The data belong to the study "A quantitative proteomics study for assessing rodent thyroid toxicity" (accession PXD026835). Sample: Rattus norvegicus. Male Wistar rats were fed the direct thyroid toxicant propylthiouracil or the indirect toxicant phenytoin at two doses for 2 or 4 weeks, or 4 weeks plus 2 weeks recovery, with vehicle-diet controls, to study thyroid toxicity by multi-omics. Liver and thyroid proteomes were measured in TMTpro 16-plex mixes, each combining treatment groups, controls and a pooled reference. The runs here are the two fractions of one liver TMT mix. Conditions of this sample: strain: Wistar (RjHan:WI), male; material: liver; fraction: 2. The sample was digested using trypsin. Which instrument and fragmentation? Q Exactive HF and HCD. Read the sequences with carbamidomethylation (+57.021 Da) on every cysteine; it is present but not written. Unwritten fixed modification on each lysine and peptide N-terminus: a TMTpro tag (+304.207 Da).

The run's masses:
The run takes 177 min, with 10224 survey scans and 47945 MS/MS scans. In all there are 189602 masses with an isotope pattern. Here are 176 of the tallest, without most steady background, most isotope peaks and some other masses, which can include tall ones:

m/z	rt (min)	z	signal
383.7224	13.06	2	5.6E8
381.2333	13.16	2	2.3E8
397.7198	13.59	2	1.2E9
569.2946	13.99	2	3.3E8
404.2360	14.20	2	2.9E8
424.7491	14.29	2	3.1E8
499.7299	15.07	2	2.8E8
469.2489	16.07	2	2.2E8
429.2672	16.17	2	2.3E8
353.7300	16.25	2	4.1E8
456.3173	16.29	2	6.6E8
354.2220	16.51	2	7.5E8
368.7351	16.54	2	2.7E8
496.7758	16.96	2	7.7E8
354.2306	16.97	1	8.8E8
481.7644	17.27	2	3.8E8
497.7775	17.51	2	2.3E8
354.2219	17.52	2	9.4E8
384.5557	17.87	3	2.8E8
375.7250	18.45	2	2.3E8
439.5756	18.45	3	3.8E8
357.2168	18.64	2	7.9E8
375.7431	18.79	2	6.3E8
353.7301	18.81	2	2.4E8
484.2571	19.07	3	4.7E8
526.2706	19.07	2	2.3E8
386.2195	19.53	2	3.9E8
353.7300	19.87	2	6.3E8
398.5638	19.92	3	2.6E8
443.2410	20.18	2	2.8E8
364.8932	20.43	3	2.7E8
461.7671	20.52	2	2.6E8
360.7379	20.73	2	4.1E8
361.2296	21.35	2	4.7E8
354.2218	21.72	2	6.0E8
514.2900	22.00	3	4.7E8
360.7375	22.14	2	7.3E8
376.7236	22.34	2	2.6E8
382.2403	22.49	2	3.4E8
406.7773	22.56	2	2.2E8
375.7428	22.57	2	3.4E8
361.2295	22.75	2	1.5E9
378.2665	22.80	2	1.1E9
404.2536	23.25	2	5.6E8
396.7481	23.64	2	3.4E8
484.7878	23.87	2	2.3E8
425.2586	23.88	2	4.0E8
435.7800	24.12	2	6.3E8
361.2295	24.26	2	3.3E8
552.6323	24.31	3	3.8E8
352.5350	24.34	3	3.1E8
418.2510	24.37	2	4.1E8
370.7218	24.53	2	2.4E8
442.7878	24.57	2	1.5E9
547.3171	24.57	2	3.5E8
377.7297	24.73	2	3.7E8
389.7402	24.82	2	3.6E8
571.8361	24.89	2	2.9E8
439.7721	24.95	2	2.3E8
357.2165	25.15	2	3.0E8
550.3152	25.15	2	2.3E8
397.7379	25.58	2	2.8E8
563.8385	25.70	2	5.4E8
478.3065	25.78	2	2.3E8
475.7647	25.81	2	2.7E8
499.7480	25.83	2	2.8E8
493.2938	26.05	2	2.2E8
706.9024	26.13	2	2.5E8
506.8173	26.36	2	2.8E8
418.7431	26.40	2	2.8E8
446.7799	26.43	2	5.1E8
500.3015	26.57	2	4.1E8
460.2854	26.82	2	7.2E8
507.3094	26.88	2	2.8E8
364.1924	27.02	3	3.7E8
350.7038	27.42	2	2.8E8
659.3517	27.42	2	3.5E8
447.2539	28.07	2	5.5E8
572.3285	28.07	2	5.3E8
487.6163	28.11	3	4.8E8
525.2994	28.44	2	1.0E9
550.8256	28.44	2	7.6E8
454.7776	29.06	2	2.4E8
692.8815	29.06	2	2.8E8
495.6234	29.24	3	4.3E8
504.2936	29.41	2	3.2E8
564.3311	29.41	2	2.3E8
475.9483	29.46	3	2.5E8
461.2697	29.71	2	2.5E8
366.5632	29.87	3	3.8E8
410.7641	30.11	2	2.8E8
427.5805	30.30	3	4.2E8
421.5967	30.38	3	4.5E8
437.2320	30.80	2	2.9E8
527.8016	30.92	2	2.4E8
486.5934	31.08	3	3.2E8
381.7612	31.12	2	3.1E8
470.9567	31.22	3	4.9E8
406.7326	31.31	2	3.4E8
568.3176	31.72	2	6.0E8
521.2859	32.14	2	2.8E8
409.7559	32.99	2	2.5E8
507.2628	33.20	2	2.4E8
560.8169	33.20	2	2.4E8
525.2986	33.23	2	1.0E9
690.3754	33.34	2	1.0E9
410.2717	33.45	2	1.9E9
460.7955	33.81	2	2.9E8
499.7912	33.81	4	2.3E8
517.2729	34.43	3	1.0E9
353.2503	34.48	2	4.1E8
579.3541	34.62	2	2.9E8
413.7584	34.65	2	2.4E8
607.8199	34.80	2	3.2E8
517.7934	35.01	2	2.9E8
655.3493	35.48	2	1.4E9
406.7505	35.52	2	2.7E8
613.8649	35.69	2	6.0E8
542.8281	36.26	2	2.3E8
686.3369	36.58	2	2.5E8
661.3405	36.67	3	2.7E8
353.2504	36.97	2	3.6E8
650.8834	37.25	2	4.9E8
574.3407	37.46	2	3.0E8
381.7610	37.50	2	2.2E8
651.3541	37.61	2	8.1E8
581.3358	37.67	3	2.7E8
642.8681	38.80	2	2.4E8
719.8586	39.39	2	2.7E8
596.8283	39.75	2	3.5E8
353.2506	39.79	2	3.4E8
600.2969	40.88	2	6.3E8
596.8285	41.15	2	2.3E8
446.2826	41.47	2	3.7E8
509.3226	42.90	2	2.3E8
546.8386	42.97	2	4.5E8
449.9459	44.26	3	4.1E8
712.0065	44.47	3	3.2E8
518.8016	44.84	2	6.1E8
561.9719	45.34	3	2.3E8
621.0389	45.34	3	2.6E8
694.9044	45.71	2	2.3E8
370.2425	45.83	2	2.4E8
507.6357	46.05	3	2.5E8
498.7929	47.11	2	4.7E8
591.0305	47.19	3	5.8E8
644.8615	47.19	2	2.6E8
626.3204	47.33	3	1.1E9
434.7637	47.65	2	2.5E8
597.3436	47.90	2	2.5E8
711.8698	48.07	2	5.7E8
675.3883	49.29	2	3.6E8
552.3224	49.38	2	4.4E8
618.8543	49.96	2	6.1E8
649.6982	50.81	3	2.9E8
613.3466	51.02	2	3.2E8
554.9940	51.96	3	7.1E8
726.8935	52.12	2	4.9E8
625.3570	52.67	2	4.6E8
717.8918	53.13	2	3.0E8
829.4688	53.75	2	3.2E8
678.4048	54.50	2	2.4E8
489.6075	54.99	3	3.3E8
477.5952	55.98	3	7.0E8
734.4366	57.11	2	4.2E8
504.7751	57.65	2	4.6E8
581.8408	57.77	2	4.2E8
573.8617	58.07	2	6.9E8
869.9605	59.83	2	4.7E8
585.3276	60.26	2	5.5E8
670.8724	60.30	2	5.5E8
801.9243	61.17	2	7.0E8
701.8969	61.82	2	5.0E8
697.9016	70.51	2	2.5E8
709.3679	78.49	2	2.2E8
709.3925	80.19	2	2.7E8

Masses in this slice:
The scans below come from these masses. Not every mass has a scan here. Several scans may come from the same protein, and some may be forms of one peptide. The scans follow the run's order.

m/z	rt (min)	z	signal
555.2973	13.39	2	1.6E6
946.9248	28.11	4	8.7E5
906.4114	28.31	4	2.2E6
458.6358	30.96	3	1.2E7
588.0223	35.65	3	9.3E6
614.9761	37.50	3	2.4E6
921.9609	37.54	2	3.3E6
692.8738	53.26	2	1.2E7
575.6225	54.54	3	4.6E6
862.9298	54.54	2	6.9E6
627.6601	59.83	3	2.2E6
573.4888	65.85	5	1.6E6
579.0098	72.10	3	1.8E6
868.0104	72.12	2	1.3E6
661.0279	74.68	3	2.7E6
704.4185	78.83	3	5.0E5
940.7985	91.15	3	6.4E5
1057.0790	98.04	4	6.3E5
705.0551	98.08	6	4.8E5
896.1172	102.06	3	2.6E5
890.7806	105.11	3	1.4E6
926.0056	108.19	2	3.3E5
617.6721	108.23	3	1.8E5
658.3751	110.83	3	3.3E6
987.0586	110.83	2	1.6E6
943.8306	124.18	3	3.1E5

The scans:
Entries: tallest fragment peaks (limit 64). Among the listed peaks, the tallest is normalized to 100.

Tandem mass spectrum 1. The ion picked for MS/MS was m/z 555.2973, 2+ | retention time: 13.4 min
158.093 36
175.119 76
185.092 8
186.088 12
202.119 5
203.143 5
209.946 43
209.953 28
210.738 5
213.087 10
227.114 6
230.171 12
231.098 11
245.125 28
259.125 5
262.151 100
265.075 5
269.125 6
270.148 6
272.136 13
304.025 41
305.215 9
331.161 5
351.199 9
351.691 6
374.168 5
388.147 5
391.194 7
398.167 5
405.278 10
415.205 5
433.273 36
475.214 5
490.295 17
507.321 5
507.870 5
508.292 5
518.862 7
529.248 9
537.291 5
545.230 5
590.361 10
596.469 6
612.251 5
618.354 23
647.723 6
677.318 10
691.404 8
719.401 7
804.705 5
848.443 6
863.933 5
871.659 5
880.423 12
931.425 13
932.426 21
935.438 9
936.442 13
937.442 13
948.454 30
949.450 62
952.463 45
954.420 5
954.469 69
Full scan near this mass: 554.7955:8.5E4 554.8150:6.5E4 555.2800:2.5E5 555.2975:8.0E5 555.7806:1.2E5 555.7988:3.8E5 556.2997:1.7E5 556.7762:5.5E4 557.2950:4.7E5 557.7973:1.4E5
Call: QGQTESR
Est. probability: 0.98
Next best: none
From: G-protein coupled receptor 182 (Gpr182, P31392)
Annotation: 158.093 y1-NH3, 175.119 y1, 245.125 y2-NH3, 262.151 y2, 305.215 intact tag, 374.168 y3-NH3, 391.194 y3, 405.278 a1, 433.273 b1, 475.214 y4-NH3, 490.295 b2, 590.361 a3, 618.354 b3, 677.318 y6, 691.404 a4, 719.401 b4, 848.443 b5

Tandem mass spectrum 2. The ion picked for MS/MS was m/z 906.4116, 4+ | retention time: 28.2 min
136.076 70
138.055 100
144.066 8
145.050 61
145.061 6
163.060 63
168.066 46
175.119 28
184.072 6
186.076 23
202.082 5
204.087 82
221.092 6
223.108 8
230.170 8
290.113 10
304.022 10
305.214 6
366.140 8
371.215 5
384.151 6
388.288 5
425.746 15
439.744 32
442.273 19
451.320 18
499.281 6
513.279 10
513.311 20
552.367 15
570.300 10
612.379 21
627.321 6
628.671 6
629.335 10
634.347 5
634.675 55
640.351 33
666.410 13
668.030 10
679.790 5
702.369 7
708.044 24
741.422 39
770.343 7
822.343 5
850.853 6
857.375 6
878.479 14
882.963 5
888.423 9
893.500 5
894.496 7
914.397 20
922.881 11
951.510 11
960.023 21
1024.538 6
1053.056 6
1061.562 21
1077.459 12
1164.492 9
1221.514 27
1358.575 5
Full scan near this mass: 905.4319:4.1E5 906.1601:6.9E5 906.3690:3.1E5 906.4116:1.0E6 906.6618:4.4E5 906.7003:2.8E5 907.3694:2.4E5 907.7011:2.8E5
Call: HAVEHFNN[+1702.5813]NTK picked at isotope +1
Est. probability: 0.90
Next best: none
From: T-kininogen 1 (Map1, P01048) (or a close relative)
Annotation: 138.055 ox HexNAc fragment, 144.066 ox HexNAc fragment, 168.066 ox HexNAc-2H2O, 186.076 ox HexNAc-H2O, 204.087 ox HexNAc, 305.214 intact tag, 366.140 ox HexHexNAc, 371.215 b4++, 439.744 b5++, 442.273 b1, 451.320 y1, 513.279 b6++, 513.311 b2, 552.367 y2, 570.300 b7++, 612.379 b3, 627.321 b8++, 640.351 Y0+++, 666.410 y3, 708.044 Y1+++, 741.422 b4, 878.479 b5, 894.496 y5, 960.023 Y0++, 1024.538 y6-NH3, 1061.562 Y1++

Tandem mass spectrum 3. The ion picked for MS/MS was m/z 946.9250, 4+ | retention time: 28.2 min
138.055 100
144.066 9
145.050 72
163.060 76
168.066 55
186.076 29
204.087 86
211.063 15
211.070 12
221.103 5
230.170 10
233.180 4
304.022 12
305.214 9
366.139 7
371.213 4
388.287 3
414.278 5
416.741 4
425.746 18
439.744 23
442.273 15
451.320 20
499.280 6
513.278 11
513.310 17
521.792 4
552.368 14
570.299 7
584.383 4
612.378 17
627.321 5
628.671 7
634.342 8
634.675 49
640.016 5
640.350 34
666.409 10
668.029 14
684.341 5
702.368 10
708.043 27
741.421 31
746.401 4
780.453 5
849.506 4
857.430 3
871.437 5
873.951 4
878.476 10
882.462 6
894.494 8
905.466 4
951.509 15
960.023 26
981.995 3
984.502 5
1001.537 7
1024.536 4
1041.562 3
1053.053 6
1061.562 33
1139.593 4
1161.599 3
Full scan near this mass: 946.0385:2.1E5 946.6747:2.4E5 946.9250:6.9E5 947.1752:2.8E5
Call: HAVEHFNN[+1864.6342]NTK picked at isotope +1
Est. probability: 0.90
Next best: none
From: T-kininogen 1 (Map1, P01048) (or a close relative)
Annotation: 138.055 ox HexNAc fragment, 144.066 ox HexNAc fragment, 168.066 ox HexNAc-2H2O, 186.076 ox HexNAc-H2O, 204.087 ox HexNAc, 305.214 intact tag, 366.139 ox HexHexNAc, 371.213 b4++, 414.278 a1, 439.744 b5++, 442.273 b1, 451.320 y1, 513.278 b6++, 513.310 b2, 552.368 y2, 570.299 b7++, 584.383 a3, 612.378 b3, 627.321 b8++, 640.350 Y0+++, 666.409 y3, 684.341 b9++, 708.043 Y1+++, 741.421 b4, 780.453 y4, 878.476 b5, 894.494 y5, 960.023 Y0++, 1024.536 y6-NH3, 1041.562 y6, 1061.562 Y1++, 1139.593 b7, 1161.599 y7-NH3

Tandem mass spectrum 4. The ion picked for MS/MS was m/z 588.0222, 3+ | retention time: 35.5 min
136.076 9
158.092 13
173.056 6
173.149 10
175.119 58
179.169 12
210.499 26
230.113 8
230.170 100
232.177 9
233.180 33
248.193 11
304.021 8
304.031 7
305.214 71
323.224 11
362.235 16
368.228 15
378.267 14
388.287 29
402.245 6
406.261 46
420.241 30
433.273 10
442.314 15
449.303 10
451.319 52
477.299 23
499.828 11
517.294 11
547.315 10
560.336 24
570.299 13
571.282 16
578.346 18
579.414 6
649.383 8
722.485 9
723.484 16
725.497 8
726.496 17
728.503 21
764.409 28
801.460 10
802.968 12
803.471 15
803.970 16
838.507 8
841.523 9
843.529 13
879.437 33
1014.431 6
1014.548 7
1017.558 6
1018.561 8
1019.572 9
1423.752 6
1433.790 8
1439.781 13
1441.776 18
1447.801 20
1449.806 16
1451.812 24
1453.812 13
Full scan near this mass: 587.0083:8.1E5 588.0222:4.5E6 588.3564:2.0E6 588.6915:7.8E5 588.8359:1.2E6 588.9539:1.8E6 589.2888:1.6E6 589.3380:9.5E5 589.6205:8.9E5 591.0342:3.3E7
Call: TATADDKK
Est. probability: 0.99
Next best: none
From: Transcription factor BTF3 (Btf3l4, A0ABK0LKW9)
Annotation: 305.214 intact tag, 378.267 a1, 406.261 b1, 442.314 y2++, 449.303 a2, 451.319 y1, 477.299 b2, 499.828 y3++, 560.336 b3-H2O, 578.346 b3, 649.383 b4, 764.409 b5, 879.437 b6

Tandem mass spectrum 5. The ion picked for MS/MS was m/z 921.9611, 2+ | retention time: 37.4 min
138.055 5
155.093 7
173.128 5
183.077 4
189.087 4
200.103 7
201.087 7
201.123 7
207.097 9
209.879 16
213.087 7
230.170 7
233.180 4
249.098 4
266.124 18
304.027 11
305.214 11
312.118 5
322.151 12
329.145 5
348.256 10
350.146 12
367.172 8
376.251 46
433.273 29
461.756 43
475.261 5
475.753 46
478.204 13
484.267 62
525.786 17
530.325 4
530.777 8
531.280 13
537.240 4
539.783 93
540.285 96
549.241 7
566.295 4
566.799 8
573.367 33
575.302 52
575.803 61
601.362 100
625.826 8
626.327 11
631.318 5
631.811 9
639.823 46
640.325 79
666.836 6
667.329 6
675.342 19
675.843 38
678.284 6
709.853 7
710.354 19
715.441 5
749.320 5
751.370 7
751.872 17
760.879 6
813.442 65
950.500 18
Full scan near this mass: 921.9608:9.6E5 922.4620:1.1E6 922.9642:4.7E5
Call: AGPAPDHQAEASTVTS
Est. probability: 0.99
Next best: none
From: a variant or close relative of T-kininogen 1 (Map1, P01048)
Annotation: 173.128 int TV-CO, 183.077 int AE-H2O, 189.087 y2-H2O, 200.103 int QA, 201.087 int AE, 201.123 int TV, 207.097 y2, 213.087 int PD, 266.124 int HQ, 305.214 intact tag, 329.145 int QAE, 348.256 a1, 350.146 int PDH, 376.251 b1, 433.273 b2, 478.204 int PDHQ, 530.325 b3, 530.777 b8-H2O++, 539.783 b8++, 540.285 b8++ isotope, 549.241 int PDHQA, 566.295 b9-H2O++, 573.367 a4, 575.302 b9++, 575.803 b9++ isotope, 601.362 b4, 639.823 b10++, 675.342 b11++, 678.284 int PDHQAE, 709.853 b12-H2O++, 813.442 b6, 950.500 b7

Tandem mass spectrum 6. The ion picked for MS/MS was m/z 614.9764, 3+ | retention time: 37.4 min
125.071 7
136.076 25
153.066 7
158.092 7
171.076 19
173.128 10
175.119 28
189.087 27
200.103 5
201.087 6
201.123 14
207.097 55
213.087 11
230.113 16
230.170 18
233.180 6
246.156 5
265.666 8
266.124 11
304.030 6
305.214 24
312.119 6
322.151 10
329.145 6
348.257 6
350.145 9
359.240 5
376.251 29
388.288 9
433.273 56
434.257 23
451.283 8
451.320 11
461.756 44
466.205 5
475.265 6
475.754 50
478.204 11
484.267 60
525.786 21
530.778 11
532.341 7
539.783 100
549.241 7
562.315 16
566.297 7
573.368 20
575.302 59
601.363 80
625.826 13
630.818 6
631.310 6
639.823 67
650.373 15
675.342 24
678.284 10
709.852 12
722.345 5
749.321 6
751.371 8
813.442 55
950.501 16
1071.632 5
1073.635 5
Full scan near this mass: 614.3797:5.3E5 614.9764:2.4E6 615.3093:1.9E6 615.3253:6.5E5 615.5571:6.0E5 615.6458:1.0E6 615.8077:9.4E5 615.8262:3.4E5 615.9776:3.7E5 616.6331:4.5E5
Same neutral mass as scan 5, at another charge and at about the same time. Shared peaks include that scan's b4, b6, b7, b8++, b9++, b10++, b11++ and y2.
Call: AGPAPDHQAEASTVTS
Est. probability: 0.99
Next best: none
From: a variant or close relative of T-kininogen 1 (Map1, P01048)
Annotation: 173.128 int TV-CO, 189.087 y2-H2O, 200.103 int QA, 201.087 int AE, 201.123 int TV, 207.097 y2, 213.087 int PD, 266.124 int HQ, 305.214 intact tag, 329.145 int QAE, 348.257 a1, 350.145 int PDH, 376.251 b1, 433.273 b2, 466.205 int HQAE, 475.754 b7++, 478.204 int PDHQ, 530.778 b8-H2O++, 539.783 b8++, 549.241 int PDHQA, 566.297 b9-H2O++, 573.368 a4, 575.302 b9++, 601.363 b4, 630.818 b10-H2O++, 631.310 b10-NH3++, 639.823 b10++, 675.342 b11++, 678.284 int PDHQAE, 709.852 b12-H2O++, 813.442 b6, 950.501 b7

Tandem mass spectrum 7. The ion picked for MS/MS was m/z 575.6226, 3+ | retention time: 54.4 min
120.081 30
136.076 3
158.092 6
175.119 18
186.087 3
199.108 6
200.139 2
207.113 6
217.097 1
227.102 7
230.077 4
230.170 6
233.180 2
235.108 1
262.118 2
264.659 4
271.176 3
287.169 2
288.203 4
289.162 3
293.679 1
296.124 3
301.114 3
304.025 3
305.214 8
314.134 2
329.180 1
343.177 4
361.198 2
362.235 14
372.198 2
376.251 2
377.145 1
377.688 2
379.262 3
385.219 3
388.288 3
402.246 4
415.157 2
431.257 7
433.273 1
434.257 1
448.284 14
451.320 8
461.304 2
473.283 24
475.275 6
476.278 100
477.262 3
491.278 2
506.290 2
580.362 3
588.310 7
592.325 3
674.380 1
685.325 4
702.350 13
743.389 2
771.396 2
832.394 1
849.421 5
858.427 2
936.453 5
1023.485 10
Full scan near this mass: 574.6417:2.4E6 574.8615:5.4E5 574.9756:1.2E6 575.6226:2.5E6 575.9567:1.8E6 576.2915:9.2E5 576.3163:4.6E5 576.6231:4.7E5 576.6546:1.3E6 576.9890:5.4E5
Call: GNPESSFNDANLR
Est. probability: 0.99
Next best: none
From: Cytochrome P450 2D3 (Cyp2d3, P12938)
Annotation: 120.081 F immonium, 158.092 y1-NH3, 175.119 y1, 186.087 int AN, 199.108 int PE-CO, 207.113 int SF-CO, 217.097 int SF-H2O, 227.102 int PE, 230.077 int ND, 235.108 int SF, 262.118 int FN, 271.176 y2-NH3, 288.203 y2, 296.124 int PES-H2O, 301.114 int NDA, 305.214 intact tag, 314.134 int PES, 362.235 b1, 377.145 int FND, 385.219 y3-NH3, 402.246 y3, 415.157 int NDAN, 448.284 a2, 473.283 y4, 476.278 b2, 588.310 y5, 685.325 y6-NH3, 702.350 y6, 771.396 b5-H2O, 832.394 y7-NH3, 849.421 y7, 858.427 b6-H2O, 936.453 y8, 1023.485 y9

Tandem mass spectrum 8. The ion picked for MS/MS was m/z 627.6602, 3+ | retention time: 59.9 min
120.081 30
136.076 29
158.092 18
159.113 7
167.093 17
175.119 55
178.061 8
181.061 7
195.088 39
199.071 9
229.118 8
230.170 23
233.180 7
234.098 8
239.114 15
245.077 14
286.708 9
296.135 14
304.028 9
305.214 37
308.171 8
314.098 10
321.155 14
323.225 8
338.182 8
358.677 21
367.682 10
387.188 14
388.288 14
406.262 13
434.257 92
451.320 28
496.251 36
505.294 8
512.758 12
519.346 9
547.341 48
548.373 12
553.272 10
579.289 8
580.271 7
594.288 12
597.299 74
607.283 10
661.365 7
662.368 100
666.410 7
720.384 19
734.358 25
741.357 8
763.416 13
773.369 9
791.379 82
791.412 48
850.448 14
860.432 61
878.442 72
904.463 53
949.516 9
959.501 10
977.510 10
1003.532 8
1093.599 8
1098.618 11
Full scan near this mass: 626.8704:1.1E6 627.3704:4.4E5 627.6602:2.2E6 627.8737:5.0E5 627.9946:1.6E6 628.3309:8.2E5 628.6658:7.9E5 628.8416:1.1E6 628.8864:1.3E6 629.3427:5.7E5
Call: EIDESVLGHTGTYR
Est. probability: 0.99
Next best: none
From: Mitochondrial import inner membrane translocase subunit TIM44 (Timm44, O35094)
Annotation: 136.076 Y immonium, 158.092 y1-NH3, 167.093 int GH-CO, 175.119 y1, 195.088 int GH, 229.118 int ID, 239.114 int HT, 245.077 int DE, 296.135 int GHT, 305.214 intact tag, 308.171 int LGH, 321.155 y2-NH3, 338.182 y2, 358.677 y6-H2O++, 367.682 y6++, 387.188 y7-H2O++, 406.262 a1, 434.257 b1, 496.251 y4, 519.346 a2, 547.341 b2, 579.289 y5-H2O, 580.271 y5-NH3, 597.299 y5, 662.368 b3, 734.358 y6, 763.416 a4, 773.369 y7-H2O, 791.379 y7, 791.412 b4, 850.448 a5, 860.432 b5-H2O, 878.442 b5, 904.463 y8, 949.516 a6, 959.501 b6-H2O, 977.510 b6, 1003.532 y9

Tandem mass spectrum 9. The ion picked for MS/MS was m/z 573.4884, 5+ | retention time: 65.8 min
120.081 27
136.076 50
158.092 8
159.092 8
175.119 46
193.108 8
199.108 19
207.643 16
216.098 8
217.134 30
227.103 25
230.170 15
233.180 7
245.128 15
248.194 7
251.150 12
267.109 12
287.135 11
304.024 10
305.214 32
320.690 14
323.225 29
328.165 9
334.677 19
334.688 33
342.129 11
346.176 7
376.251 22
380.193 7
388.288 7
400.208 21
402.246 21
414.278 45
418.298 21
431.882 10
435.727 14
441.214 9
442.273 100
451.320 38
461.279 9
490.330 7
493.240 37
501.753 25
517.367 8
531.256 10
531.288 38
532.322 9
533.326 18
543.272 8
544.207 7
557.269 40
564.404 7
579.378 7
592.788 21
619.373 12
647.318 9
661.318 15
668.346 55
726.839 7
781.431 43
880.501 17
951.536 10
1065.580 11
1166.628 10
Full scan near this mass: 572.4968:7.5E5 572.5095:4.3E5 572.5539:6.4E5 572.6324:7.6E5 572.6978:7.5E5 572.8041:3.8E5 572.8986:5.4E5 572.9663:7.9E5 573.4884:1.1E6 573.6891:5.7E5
Call: HPEMADQAHMPFTNAVIHEVQR picked at isotope +1
Est. probability: 0.99
Next best: none
From: Cytochrome P450 2D3 (Cyp2d3, P12938)
Annotation: 120.081 F immonium, 158.092 y1-NH3, 175.119 y1, 199.108 int PE-CO, 216.098 int TN, 217.134 int PF-CO, 227.103 int PE, 245.128 int PF, 251.150 int IH, 267.109 int HE, 287.135 int TNA, 305.214 intact tag, 328.165 int PFT-H2O, 334.677 y5++, 334.688 b3++, 346.176 int PFT, 380.193 int IHE, 400.208 b4++, 402.246 y3, 414.278 a1, 435.727 b5++, 441.214 b9+++, 442.273 b1, 493.240 b6++, 531.256 int PFTNA, 531.288 y4, 544.207 int PEMAD, 557.269 b7++, 592.788 b8++, 661.318 b9++, 668.346 y5, 726.839 b10++, 781.431 y6, 880.501 y7, 951.536 y8, 1065.580 y9, 1166.628 y10

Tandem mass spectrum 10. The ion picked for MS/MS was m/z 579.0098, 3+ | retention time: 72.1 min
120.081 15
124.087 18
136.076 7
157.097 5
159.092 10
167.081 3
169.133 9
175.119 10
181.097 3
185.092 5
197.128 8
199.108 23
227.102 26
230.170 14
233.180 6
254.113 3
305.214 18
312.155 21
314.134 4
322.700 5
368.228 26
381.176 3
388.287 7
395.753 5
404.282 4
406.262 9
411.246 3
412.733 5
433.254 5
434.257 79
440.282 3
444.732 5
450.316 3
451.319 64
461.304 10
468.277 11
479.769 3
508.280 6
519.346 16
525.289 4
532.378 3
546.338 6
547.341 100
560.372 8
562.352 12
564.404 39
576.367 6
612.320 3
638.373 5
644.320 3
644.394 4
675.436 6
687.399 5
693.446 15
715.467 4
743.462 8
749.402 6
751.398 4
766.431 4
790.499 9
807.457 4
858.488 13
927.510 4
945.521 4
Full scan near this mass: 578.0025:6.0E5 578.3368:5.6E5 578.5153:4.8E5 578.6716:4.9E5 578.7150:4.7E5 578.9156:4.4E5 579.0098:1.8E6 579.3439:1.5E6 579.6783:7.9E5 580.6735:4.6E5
Call: EIPVDSPELK
Est. probability: 0.99
Next best: none
From: T-kininogen 1 (Map1, P01048)
Annotation: 157.097 int SP-CO, 167.081 int SP-H2O, 169.133 int PV-CO, 185.092 int SP, 197.128 int PV, 199.108 int PE-CO, 227.102 int PE, 305.214 intact tag, 312.155 int PVD, 314.134 int SPE, 395.753 y4++, 406.262 a1, 434.257 b1, 451.319 y1, 519.346 a2, 547.341 b2, 564.404 y2, 644.394 b3, 675.436 y3-H2O, 693.446 y3, 715.467 a4, 743.462 b4, 790.499 y4, 858.488 b5, 927.510 b6-H2O, 945.521 b6

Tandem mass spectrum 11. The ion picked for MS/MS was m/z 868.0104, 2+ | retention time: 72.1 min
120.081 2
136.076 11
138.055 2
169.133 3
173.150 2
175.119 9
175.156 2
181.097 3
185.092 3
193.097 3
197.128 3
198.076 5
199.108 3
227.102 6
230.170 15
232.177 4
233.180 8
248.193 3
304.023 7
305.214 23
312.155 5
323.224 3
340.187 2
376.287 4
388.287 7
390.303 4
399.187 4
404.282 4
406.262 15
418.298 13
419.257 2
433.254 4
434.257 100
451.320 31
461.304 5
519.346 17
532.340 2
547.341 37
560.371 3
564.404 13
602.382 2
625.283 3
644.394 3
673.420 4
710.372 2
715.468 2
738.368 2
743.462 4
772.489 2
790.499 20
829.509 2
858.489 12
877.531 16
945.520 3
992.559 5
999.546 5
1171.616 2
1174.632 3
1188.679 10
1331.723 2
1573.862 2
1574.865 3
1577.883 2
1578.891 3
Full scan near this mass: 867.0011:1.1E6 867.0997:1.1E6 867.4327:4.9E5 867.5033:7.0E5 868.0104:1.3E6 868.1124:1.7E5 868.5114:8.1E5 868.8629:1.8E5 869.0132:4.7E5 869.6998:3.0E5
The same neutral mass as scan 10, at another charge and at about the same time. Recurring here: that scan's b2, b3, b4, b5, b6, y1, y2 and y4.
Call: EIPVDSPELK
Est. probability: 0.99
Next best: none
From: T-kininogen 1 (Map1, P01048)
Annotation: 169.133 int PV-CO, 185.092 int SP, 197.128 int PV, 199.108 int PE-CO, 227.102 int PE, 305.214 intact tag, 312.155 int PVD, 340.187 int PEL, 399.187 int PVDS, 406.262 a1, 434.257 b1, 451.320 y1, 519.346 a2, 547.341 b2, 564.404 y2, 625.283 int PVDSPE, 644.394 b3, 715.468 a4, 743.462 b4, 772.489 y4-H2O, 790.499 y4, 858.489 b5, 877.531 y5, 945.520 b6, 992.559 y6, 1171.616 b8, 1188.679 y8

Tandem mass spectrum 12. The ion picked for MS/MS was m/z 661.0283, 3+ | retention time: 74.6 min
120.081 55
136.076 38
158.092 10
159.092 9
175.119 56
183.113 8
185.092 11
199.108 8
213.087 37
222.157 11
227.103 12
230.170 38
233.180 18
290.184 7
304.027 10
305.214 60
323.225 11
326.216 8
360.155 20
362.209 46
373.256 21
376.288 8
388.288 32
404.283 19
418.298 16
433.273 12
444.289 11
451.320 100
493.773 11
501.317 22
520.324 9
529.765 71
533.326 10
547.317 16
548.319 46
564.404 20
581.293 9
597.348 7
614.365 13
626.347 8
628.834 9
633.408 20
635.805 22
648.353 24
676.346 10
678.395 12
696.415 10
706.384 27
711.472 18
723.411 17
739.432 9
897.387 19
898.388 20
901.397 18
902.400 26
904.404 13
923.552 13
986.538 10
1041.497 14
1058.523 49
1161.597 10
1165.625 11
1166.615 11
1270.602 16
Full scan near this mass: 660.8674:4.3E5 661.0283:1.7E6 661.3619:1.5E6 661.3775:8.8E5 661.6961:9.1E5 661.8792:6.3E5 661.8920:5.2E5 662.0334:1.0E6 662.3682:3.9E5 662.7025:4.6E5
Call: RFDYGDPDFIK
Est. probability: 0.99
Next best: none
From: Cytochrome P450 2D3 (Cyp2d3, P12938)
Annotation: 120.081 F immonium, 136.076 Y immonium, 305.214 intact tag, 360.155 int PDF, 362.209 b3++, 451.320 y1, 529.765 b6++, 564.404 y2, 635.805 b8++, 706.384 b3-NH3, 711.472 y3, 723.411 b3, 923.552 y5, 1041.497 b6-NH3, 1058.523 b6, 1270.602 b8

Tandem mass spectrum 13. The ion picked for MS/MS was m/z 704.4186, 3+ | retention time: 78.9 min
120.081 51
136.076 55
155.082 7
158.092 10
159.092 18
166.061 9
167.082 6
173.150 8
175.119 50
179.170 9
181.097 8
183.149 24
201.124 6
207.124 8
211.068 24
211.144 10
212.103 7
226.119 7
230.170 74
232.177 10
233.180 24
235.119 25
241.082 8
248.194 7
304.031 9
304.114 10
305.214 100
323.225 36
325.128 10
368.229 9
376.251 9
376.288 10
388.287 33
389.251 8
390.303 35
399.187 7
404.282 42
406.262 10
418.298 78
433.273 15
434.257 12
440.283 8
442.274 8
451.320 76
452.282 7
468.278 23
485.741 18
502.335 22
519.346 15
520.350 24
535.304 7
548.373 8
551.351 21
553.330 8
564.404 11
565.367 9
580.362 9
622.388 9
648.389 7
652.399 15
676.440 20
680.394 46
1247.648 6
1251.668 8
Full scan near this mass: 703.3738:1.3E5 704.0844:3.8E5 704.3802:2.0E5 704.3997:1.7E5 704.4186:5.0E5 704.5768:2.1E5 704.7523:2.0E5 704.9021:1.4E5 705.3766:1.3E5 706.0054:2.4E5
Call: unknown

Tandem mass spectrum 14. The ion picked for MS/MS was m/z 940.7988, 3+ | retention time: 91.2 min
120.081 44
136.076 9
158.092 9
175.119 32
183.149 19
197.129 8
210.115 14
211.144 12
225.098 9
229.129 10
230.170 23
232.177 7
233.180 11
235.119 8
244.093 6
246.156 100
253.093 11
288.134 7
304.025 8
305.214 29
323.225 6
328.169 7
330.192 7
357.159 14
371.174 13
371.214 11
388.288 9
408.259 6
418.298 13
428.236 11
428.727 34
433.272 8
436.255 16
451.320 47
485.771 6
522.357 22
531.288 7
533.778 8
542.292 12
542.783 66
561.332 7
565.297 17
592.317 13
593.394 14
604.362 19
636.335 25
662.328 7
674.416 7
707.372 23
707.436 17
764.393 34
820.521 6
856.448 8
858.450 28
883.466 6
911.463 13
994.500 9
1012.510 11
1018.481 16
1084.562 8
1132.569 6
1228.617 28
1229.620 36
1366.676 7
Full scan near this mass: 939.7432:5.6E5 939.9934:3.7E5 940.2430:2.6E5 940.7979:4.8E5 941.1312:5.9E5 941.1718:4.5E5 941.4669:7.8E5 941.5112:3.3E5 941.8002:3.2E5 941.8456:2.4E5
Call: MEAAGFTISGADHPICPVMLGDAR
Est. probability: 0.99
Next best: none
From: Glycine C-acetyltransferase (Gcat, A0ABK0M2J0)
Annotation: 120.081 F immonium, 158.092 y1-NH3, 175.119 y1, 183.149 int PI-CO, 197.129 int PV, 211.144 int PI, 225.098 int DH-CO, 229.129 y2-NH3, 235.119 int HP, 244.093 int GAD, 246.156 y2, 253.093 int DH, 305.214 intact tag, 328.169 int PVM, 357.159 int CPV, 371.174 int PIC, 408.259 a1, 436.255 b1, 531.288 y5, 565.297 b2, 636.335 b3, 662.328 y6, 707.372 b4, 764.393 b5, 858.450 y8, 883.466 a6, 911.463 b6, 994.500 b7-H2O, 1012.510 b7, 1018.481 y9, 1228.617 y11, 1229.620 y11 isotope

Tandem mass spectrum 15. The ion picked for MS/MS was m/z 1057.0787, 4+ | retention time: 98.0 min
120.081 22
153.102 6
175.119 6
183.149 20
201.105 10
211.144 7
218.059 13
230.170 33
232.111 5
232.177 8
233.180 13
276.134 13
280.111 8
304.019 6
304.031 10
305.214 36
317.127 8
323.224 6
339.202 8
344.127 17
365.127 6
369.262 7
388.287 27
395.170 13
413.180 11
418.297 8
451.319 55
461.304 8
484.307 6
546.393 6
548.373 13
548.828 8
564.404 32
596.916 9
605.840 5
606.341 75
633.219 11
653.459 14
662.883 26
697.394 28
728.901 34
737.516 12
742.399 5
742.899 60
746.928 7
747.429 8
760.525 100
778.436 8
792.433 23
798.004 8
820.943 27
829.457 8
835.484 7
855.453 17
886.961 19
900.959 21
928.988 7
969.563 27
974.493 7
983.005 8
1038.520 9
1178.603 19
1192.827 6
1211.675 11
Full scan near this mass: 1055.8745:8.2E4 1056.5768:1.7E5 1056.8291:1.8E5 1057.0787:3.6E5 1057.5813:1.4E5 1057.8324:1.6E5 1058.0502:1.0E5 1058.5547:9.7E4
Call: KTEEDLCVGCFQPIPMDSSDLKPVLK picked at isotope +2
Est. probability: 0.99
Next best: none
From: T-kininogen 1 (Map1, P01048) (or a close relative)
Annotation: 120.081 F immonium, 183.149 int PI-CO, 211.144 int PI, 218.059 int GC, 276.134 int FQ, 305.214 intact tag, 317.127 int CVG, 339.202 int QPI, 344.127 int PMD, 365.127 int GCF, 369.262 b1++, 451.319 y1, 484.307 b3++, 546.393 y2-H2O, 548.828 b4++, 564.404 y2, 596.916 y5++, 606.341 b5++, 633.219 int PMDSSD, 653.459 y6++, 662.883 b6++, 737.516 b1, 742.899 b7++, 760.525 y4, 792.433 b8++, 798.004 y9++, 820.943 b9++, 900.959 b10++, 969.563 y12++, 974.493 b11++, 1038.520 b12++, 1192.827 y5, 1211.675 b5

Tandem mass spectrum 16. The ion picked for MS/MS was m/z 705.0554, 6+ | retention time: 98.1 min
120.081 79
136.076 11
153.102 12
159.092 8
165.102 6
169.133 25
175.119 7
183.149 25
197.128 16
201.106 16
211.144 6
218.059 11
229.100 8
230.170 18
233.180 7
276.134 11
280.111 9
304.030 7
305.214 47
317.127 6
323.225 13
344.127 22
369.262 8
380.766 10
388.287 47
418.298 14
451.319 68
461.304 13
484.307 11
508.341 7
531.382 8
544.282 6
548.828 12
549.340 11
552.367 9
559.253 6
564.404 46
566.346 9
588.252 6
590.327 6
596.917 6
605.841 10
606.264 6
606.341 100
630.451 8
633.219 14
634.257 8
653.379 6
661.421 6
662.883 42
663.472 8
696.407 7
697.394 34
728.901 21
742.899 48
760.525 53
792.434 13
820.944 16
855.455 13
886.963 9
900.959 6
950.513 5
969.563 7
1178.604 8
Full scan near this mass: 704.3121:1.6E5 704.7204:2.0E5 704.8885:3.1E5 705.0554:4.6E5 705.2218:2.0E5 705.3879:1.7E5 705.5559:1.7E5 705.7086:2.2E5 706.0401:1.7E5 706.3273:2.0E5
Call: KTEEDLCVGCFQPIPMDSSDLKPVLK picked at isotope +2
Est. probability: 0.98
Next best: none
From: T-kininogen 1 (Map1, P01048) (or a close relative)
Annotation: 120.081 F immonium, 169.133 int PV-CO, 183.149 int PI-CO, 197.128 int PV, 201.106 int PM-CO, 211.144 int PI, 218.059 int GC, 229.100 int PM, 276.134 int FQ, 305.214 intact tag, 317.127 int CVG, 344.127 int PMD, 369.262 b1++, 380.766 y4++, 451.319 y1, 484.307 b3++, 548.828 b4++, 564.404 y2, 596.917 y5++, 606.341 b5++, 633.219 int PMDSSD, 661.421 int DLK, 662.883 b6++, 663.472 y3, 742.899 b7++, 760.525 y4, 792.434 b8++, 820.944 b9++, 900.959 b10++, 969.563 y12++

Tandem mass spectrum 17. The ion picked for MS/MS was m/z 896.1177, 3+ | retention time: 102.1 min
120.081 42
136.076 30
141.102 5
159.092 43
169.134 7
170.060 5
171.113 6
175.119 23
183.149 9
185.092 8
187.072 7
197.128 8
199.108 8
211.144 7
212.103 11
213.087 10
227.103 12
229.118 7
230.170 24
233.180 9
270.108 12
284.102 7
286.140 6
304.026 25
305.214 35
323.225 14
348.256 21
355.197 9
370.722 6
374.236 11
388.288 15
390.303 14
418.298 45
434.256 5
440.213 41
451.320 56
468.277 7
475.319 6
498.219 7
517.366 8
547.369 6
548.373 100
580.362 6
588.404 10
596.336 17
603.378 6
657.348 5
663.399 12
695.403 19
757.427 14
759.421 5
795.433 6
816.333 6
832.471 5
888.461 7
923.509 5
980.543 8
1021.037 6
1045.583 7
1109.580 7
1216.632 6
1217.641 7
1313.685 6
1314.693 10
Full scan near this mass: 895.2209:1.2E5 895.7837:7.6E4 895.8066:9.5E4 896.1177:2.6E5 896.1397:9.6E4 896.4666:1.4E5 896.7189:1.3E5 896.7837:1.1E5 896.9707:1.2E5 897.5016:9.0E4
Call: none found

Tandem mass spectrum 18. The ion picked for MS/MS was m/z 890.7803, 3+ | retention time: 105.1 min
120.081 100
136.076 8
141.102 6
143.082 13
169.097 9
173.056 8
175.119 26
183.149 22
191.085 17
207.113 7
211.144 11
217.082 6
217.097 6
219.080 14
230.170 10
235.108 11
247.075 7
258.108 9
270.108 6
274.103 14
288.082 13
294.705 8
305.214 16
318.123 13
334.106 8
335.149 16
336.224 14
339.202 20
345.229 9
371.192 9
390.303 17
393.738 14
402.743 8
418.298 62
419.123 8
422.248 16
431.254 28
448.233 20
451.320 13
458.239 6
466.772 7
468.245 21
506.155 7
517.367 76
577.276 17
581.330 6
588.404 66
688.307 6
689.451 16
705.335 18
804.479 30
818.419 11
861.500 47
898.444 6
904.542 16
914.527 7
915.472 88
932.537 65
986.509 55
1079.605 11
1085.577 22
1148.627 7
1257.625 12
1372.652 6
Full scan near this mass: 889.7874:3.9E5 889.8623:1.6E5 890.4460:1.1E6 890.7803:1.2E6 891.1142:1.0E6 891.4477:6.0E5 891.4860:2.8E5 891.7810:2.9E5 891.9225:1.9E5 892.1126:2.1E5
Call: LVATDGAFSMDGDVAPLQEICR picked at isotope +1
Est. probability: 0.99
Next best: none
From: Glycine C-acetyltransferase (Gcat, A0ABK0M2J0)
Annotation: 120.081 F immonium, 141.102 int AP-CO, 169.097 int AP, 173.056 int DG, 175.119 y1, 183.149 int PL-CO, 191.085 int SM-CO, 207.113 int FS-CO, 211.144 int PL, 217.082 int TD, 217.097 int FS-H2O, 219.080 int SM, 235.108 int FS, 247.075 int MD, 258.108 int QE, 274.103 int TDG, 288.082 int DGD, 305.214 intact tag, 318.123 y2-NH3, 334.106 int SMD, 335.149 y2, 339.202 int PLQ, 371.192 int LQE, 390.303 a1, 418.298 b1, 419.123 int MDGD, 448.233 y3, 458.239 y7++, 468.245 int PLQE, 517.367 b2, 577.276 y4, 581.330 int PLQEI, 588.404 b3, 688.307 y5-NH3, 689.451 b4, 705.335 y5, 804.479 b5, 818.419 y6, 861.500 b6, 898.444 y7-NH3, 904.542 a7, 914.527 b7-H2O, 915.472 y7, 932.537 b7, 986.509 y8, 1079.605 b8, 1085.577 y9, 1148.627 b9-H2O, 1257.625 y11, 1372.652 y12

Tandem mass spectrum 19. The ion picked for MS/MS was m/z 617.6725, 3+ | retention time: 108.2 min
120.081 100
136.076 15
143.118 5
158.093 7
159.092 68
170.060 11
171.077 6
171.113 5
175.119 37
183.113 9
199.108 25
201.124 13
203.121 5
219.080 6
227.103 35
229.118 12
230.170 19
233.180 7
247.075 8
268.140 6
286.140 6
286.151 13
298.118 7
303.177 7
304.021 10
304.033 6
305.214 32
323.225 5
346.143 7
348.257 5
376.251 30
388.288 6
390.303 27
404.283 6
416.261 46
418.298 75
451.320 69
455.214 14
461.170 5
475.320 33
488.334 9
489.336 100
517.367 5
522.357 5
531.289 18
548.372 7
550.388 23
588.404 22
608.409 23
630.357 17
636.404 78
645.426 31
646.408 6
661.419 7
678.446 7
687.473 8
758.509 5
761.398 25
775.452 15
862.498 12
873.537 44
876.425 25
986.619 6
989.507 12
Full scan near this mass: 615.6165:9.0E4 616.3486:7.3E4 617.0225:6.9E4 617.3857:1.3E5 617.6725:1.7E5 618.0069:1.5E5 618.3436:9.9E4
Call: IAFPELDMVDLQR
Est. probability: 0.99
Next best: none
From: Haloacid dehalogenase like hydrolase domain containing 5 (Hdhd5, D3ZQB6)
Annotation: 120.081 F immonium, 158.093 y1-NH3, 175.119 y1, 199.108 int PE-CO, 201.124 int LD-CO, 219.080 int DM-CO, 227.103 int PE, 229.118 int LD, 247.075 int DM, 286.151 y2-NH3, 303.177 y2, 305.214 intact tag, 346.143 int DMV, 390.303 a1, 416.261 y3, 418.298 b1, 455.214 int PELD, 461.170 int DMVD, 489.336 b2, 531.289 y4, 608.409 a3, 630.357 y5, 636.404 b3, 761.398 y6, 862.498 b5, 876.425 y7, 989.507 y8

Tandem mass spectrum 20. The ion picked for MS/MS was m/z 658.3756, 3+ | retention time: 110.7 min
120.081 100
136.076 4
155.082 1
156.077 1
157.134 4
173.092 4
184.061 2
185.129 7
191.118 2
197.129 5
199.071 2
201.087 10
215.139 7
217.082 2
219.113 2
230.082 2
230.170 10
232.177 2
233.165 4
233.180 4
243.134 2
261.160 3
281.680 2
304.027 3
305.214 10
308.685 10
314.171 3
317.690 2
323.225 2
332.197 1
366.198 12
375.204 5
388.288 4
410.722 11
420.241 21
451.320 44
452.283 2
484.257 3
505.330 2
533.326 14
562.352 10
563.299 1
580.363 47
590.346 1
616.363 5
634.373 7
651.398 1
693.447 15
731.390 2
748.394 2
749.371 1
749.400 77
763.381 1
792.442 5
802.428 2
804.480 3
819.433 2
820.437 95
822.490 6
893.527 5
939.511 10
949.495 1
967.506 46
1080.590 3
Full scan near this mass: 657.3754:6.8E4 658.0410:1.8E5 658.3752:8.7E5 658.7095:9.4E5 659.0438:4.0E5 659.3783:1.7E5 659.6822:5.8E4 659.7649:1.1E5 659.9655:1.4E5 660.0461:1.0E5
Call: DLTDAFLAEIEK
Est. probability: 0.99
Next best: none
From: Cytochrome P450 2D3 (Cyp2d3, P12938)
Annotation: 120.081 F immonium, 157.134 int LA-CO, 173.092 int AE-CO, 185.129 int LA, 191.118 int AF-CO, 197.129 int LT-H2O, 199.071 int TD-H2O, 201.087 int AE, 215.139 int LT, 217.082 int TD, 219.113 int AF, 233.165 int FL-CO, 243.134 int EI, 261.160 int FL, 281.680 y2-H2O++, 305.214 intact tag, 314.171 int LAE, 332.197 int AFL, 420.241 b1, 451.320 y1, 505.330 a2, 533.326 b2, 562.352 y2-H2O, 580.363 y2, 616.363 b3-H2O, 634.373 b3, 693.447 y3, 731.390 b4-H2O, 749.400 b4, 792.442 a5, 802.428 b5-H2O, 804.480 y4-H2O, 820.437 b5, 822.490 y4, 893.527 y5, 939.511 a6, 949.495 b6-H2O, 967.506 b6, 1080.590 b7

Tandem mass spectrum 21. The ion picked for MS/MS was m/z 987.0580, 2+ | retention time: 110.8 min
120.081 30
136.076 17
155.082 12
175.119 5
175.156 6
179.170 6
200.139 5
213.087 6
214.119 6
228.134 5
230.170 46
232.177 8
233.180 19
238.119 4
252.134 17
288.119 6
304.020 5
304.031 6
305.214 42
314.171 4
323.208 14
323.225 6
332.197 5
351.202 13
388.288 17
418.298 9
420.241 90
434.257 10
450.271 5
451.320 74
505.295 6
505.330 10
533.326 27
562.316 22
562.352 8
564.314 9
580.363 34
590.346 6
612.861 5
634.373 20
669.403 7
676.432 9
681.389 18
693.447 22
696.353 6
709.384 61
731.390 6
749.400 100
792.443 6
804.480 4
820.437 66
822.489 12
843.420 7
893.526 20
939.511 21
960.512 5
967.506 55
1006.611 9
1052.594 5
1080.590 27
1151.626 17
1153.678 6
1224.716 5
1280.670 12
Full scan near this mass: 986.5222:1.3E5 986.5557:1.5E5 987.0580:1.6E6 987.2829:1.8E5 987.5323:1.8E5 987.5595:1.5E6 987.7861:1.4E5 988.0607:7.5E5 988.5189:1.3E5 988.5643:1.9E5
The same neutral mass as scan 20, at another charge and at about the same time. Shared peaks include scan 20's b5, b6, b7, y1, y2, y3, y4 and y5.
Call: DLTDAFLAEIEK
Est. probability: 0.99
Next best: none
From: Cytochrome P450 2D3 (Cyp2d3, P12938)
Annotation: 120.081 F immonium, 288.119 int TDA, 305.214 intact tag, 314.171 int LAE, 332.197 int AFL, 420.241 b1, 451.320 y1, 505.330 a2, 533.326 b2, 562.352 y2-H2O, 580.363 y2, 612.861 y8++, 634.373 b3, 693.447 y3, 731.390 b4-H2O, 749.400 b4, 792.443 a5, 804.480 y4-H2O, 820.437 b5, 822.489 y4, 893.526 y5, 939.511 a6, 967.506 b6, 1006.611 y6, 1052.594 a7, 1080.590 b7, 1151.626 b8, 1153.678 y7, 1224.716 y8, 1280.670 b9

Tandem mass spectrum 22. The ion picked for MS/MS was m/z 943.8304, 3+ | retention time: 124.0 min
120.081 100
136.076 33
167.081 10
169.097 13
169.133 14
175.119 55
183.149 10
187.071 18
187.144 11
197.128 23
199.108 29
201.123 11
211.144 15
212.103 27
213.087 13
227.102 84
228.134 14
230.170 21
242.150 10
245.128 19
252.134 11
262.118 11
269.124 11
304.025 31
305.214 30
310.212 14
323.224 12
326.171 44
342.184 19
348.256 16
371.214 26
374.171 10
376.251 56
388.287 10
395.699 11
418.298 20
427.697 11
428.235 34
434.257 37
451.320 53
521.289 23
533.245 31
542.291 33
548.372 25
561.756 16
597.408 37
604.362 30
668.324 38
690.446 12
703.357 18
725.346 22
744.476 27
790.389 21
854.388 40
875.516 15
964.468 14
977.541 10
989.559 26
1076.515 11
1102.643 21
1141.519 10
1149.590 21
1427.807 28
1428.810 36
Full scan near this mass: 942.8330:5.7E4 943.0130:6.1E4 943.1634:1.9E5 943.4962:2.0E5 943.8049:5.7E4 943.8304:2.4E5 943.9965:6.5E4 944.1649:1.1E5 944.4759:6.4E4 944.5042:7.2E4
Call: ESM[+15.9949]GEQTGLFPEVLNMFPVLLR picked at isotope +2
Est. probability: 0.99
Next best: none
From: Cytochrome P450 2D3 (Cyp2d3, P12938)
Annotation: 120.081 F immonium, 175.119 y1, 305.214 intact tag, 310.212 int PVL, 326.171 int PEV, 374.171 int FPE, 434.257 b1, 521.289 b2, 597.408 y5, 668.324 b3, 725.346 b4, 744.476 y6, 790.389 b5-CH4SO, 854.388 b5, 875.516 y7, 989.559 y8, 1076.515 b8-CH4SO, 1102.643 y9, 1427.807 y12, 1428.810 y12 isotope

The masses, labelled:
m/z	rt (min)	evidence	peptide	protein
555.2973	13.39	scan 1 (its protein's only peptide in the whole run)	QGQTESR	Gpr182 (rests on one peptide)
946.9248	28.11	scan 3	HAVEHFNN[+1864.6342]NTK picked at isotope +1	Map1 (or a close relative)
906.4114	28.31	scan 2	HAVEHFNN[+1702.5813]NTK picked at isotope +1	Map1 (or a close relative)
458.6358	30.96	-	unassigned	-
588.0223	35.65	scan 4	TATADDKK	Btf3l4
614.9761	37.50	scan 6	AGPAPDHQAEASTVTS	a variant or close relative of Map1
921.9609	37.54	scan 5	AGPAPDHQAEASTVTS	a variant or close relative of Map1
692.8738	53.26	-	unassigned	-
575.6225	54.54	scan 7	GNPESSFNDANLR	Cyp2d3
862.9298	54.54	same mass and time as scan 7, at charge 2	GNPESSFNDANLR	Cyp2d3
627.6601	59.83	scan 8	EIDESVLGHTGTYR	Timm44
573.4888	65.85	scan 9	HPEMADQAHMPFTNAVIHEVQR picked at isotope +1	Cyp2d3
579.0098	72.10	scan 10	EIPVDSPELK	Map1
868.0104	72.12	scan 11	EIPVDSPELK	Map1
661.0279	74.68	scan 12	RFDYGDPDFIK	Cyp2d3
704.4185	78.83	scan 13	unassigned	-
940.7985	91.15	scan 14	MEAAGFTISGADHPICPVMLGDAR	Gcat
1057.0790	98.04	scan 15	KTEEDLCVGCFQPIPMDSSDLKPVLK picked at isotope +2	Map1 (or a close relative)
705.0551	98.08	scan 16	KTEEDLCVGCFQPIPMDSSDLKPVLK picked at isotope +2	Map1 (or a close relative)
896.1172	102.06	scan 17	unassigned	-
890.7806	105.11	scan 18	LVATDGAFSMDGDVAPLQEICR picked at isotope +1	Gcat
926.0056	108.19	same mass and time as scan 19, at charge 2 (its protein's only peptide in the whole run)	IAFPELDMVDLQR	Hdhd5 (rests on one peptide)
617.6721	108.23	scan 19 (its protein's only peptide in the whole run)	IAFPELDMVDLQR	Hdhd5 (rests on one peptide)
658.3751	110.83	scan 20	DLTDAFLAEIEK	Cyp2d3
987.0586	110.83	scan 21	DLTDAFLAEIEK	Cyp2d3
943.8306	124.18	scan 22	ESM[+15.9949]GEQTGLFPEVLNMFPVLLR picked at isotope +2	Cyp2d3

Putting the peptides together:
- Scans 2, 3, 5, 6, 10, 11, 15 and 16: 4 peptides of T-kininogen 1 (Map1, P01048) or of its close relatives.
- Scans 7, 9, 12, 20, 21 and 22: 5 peptides of Cytochrome P450 2D3 (Cyp2d3, P12938). These scans cover residues 197-207, 214-235, 273-284, 287-299 and 347-368 of its 500 residues.
- Scans 14 and 18: 2 peptides of Glycine C-acetyltransferase (Gcat, A0ABK0M2J0). These scans cover residues 195-216 and 331-354 of its 420 residues.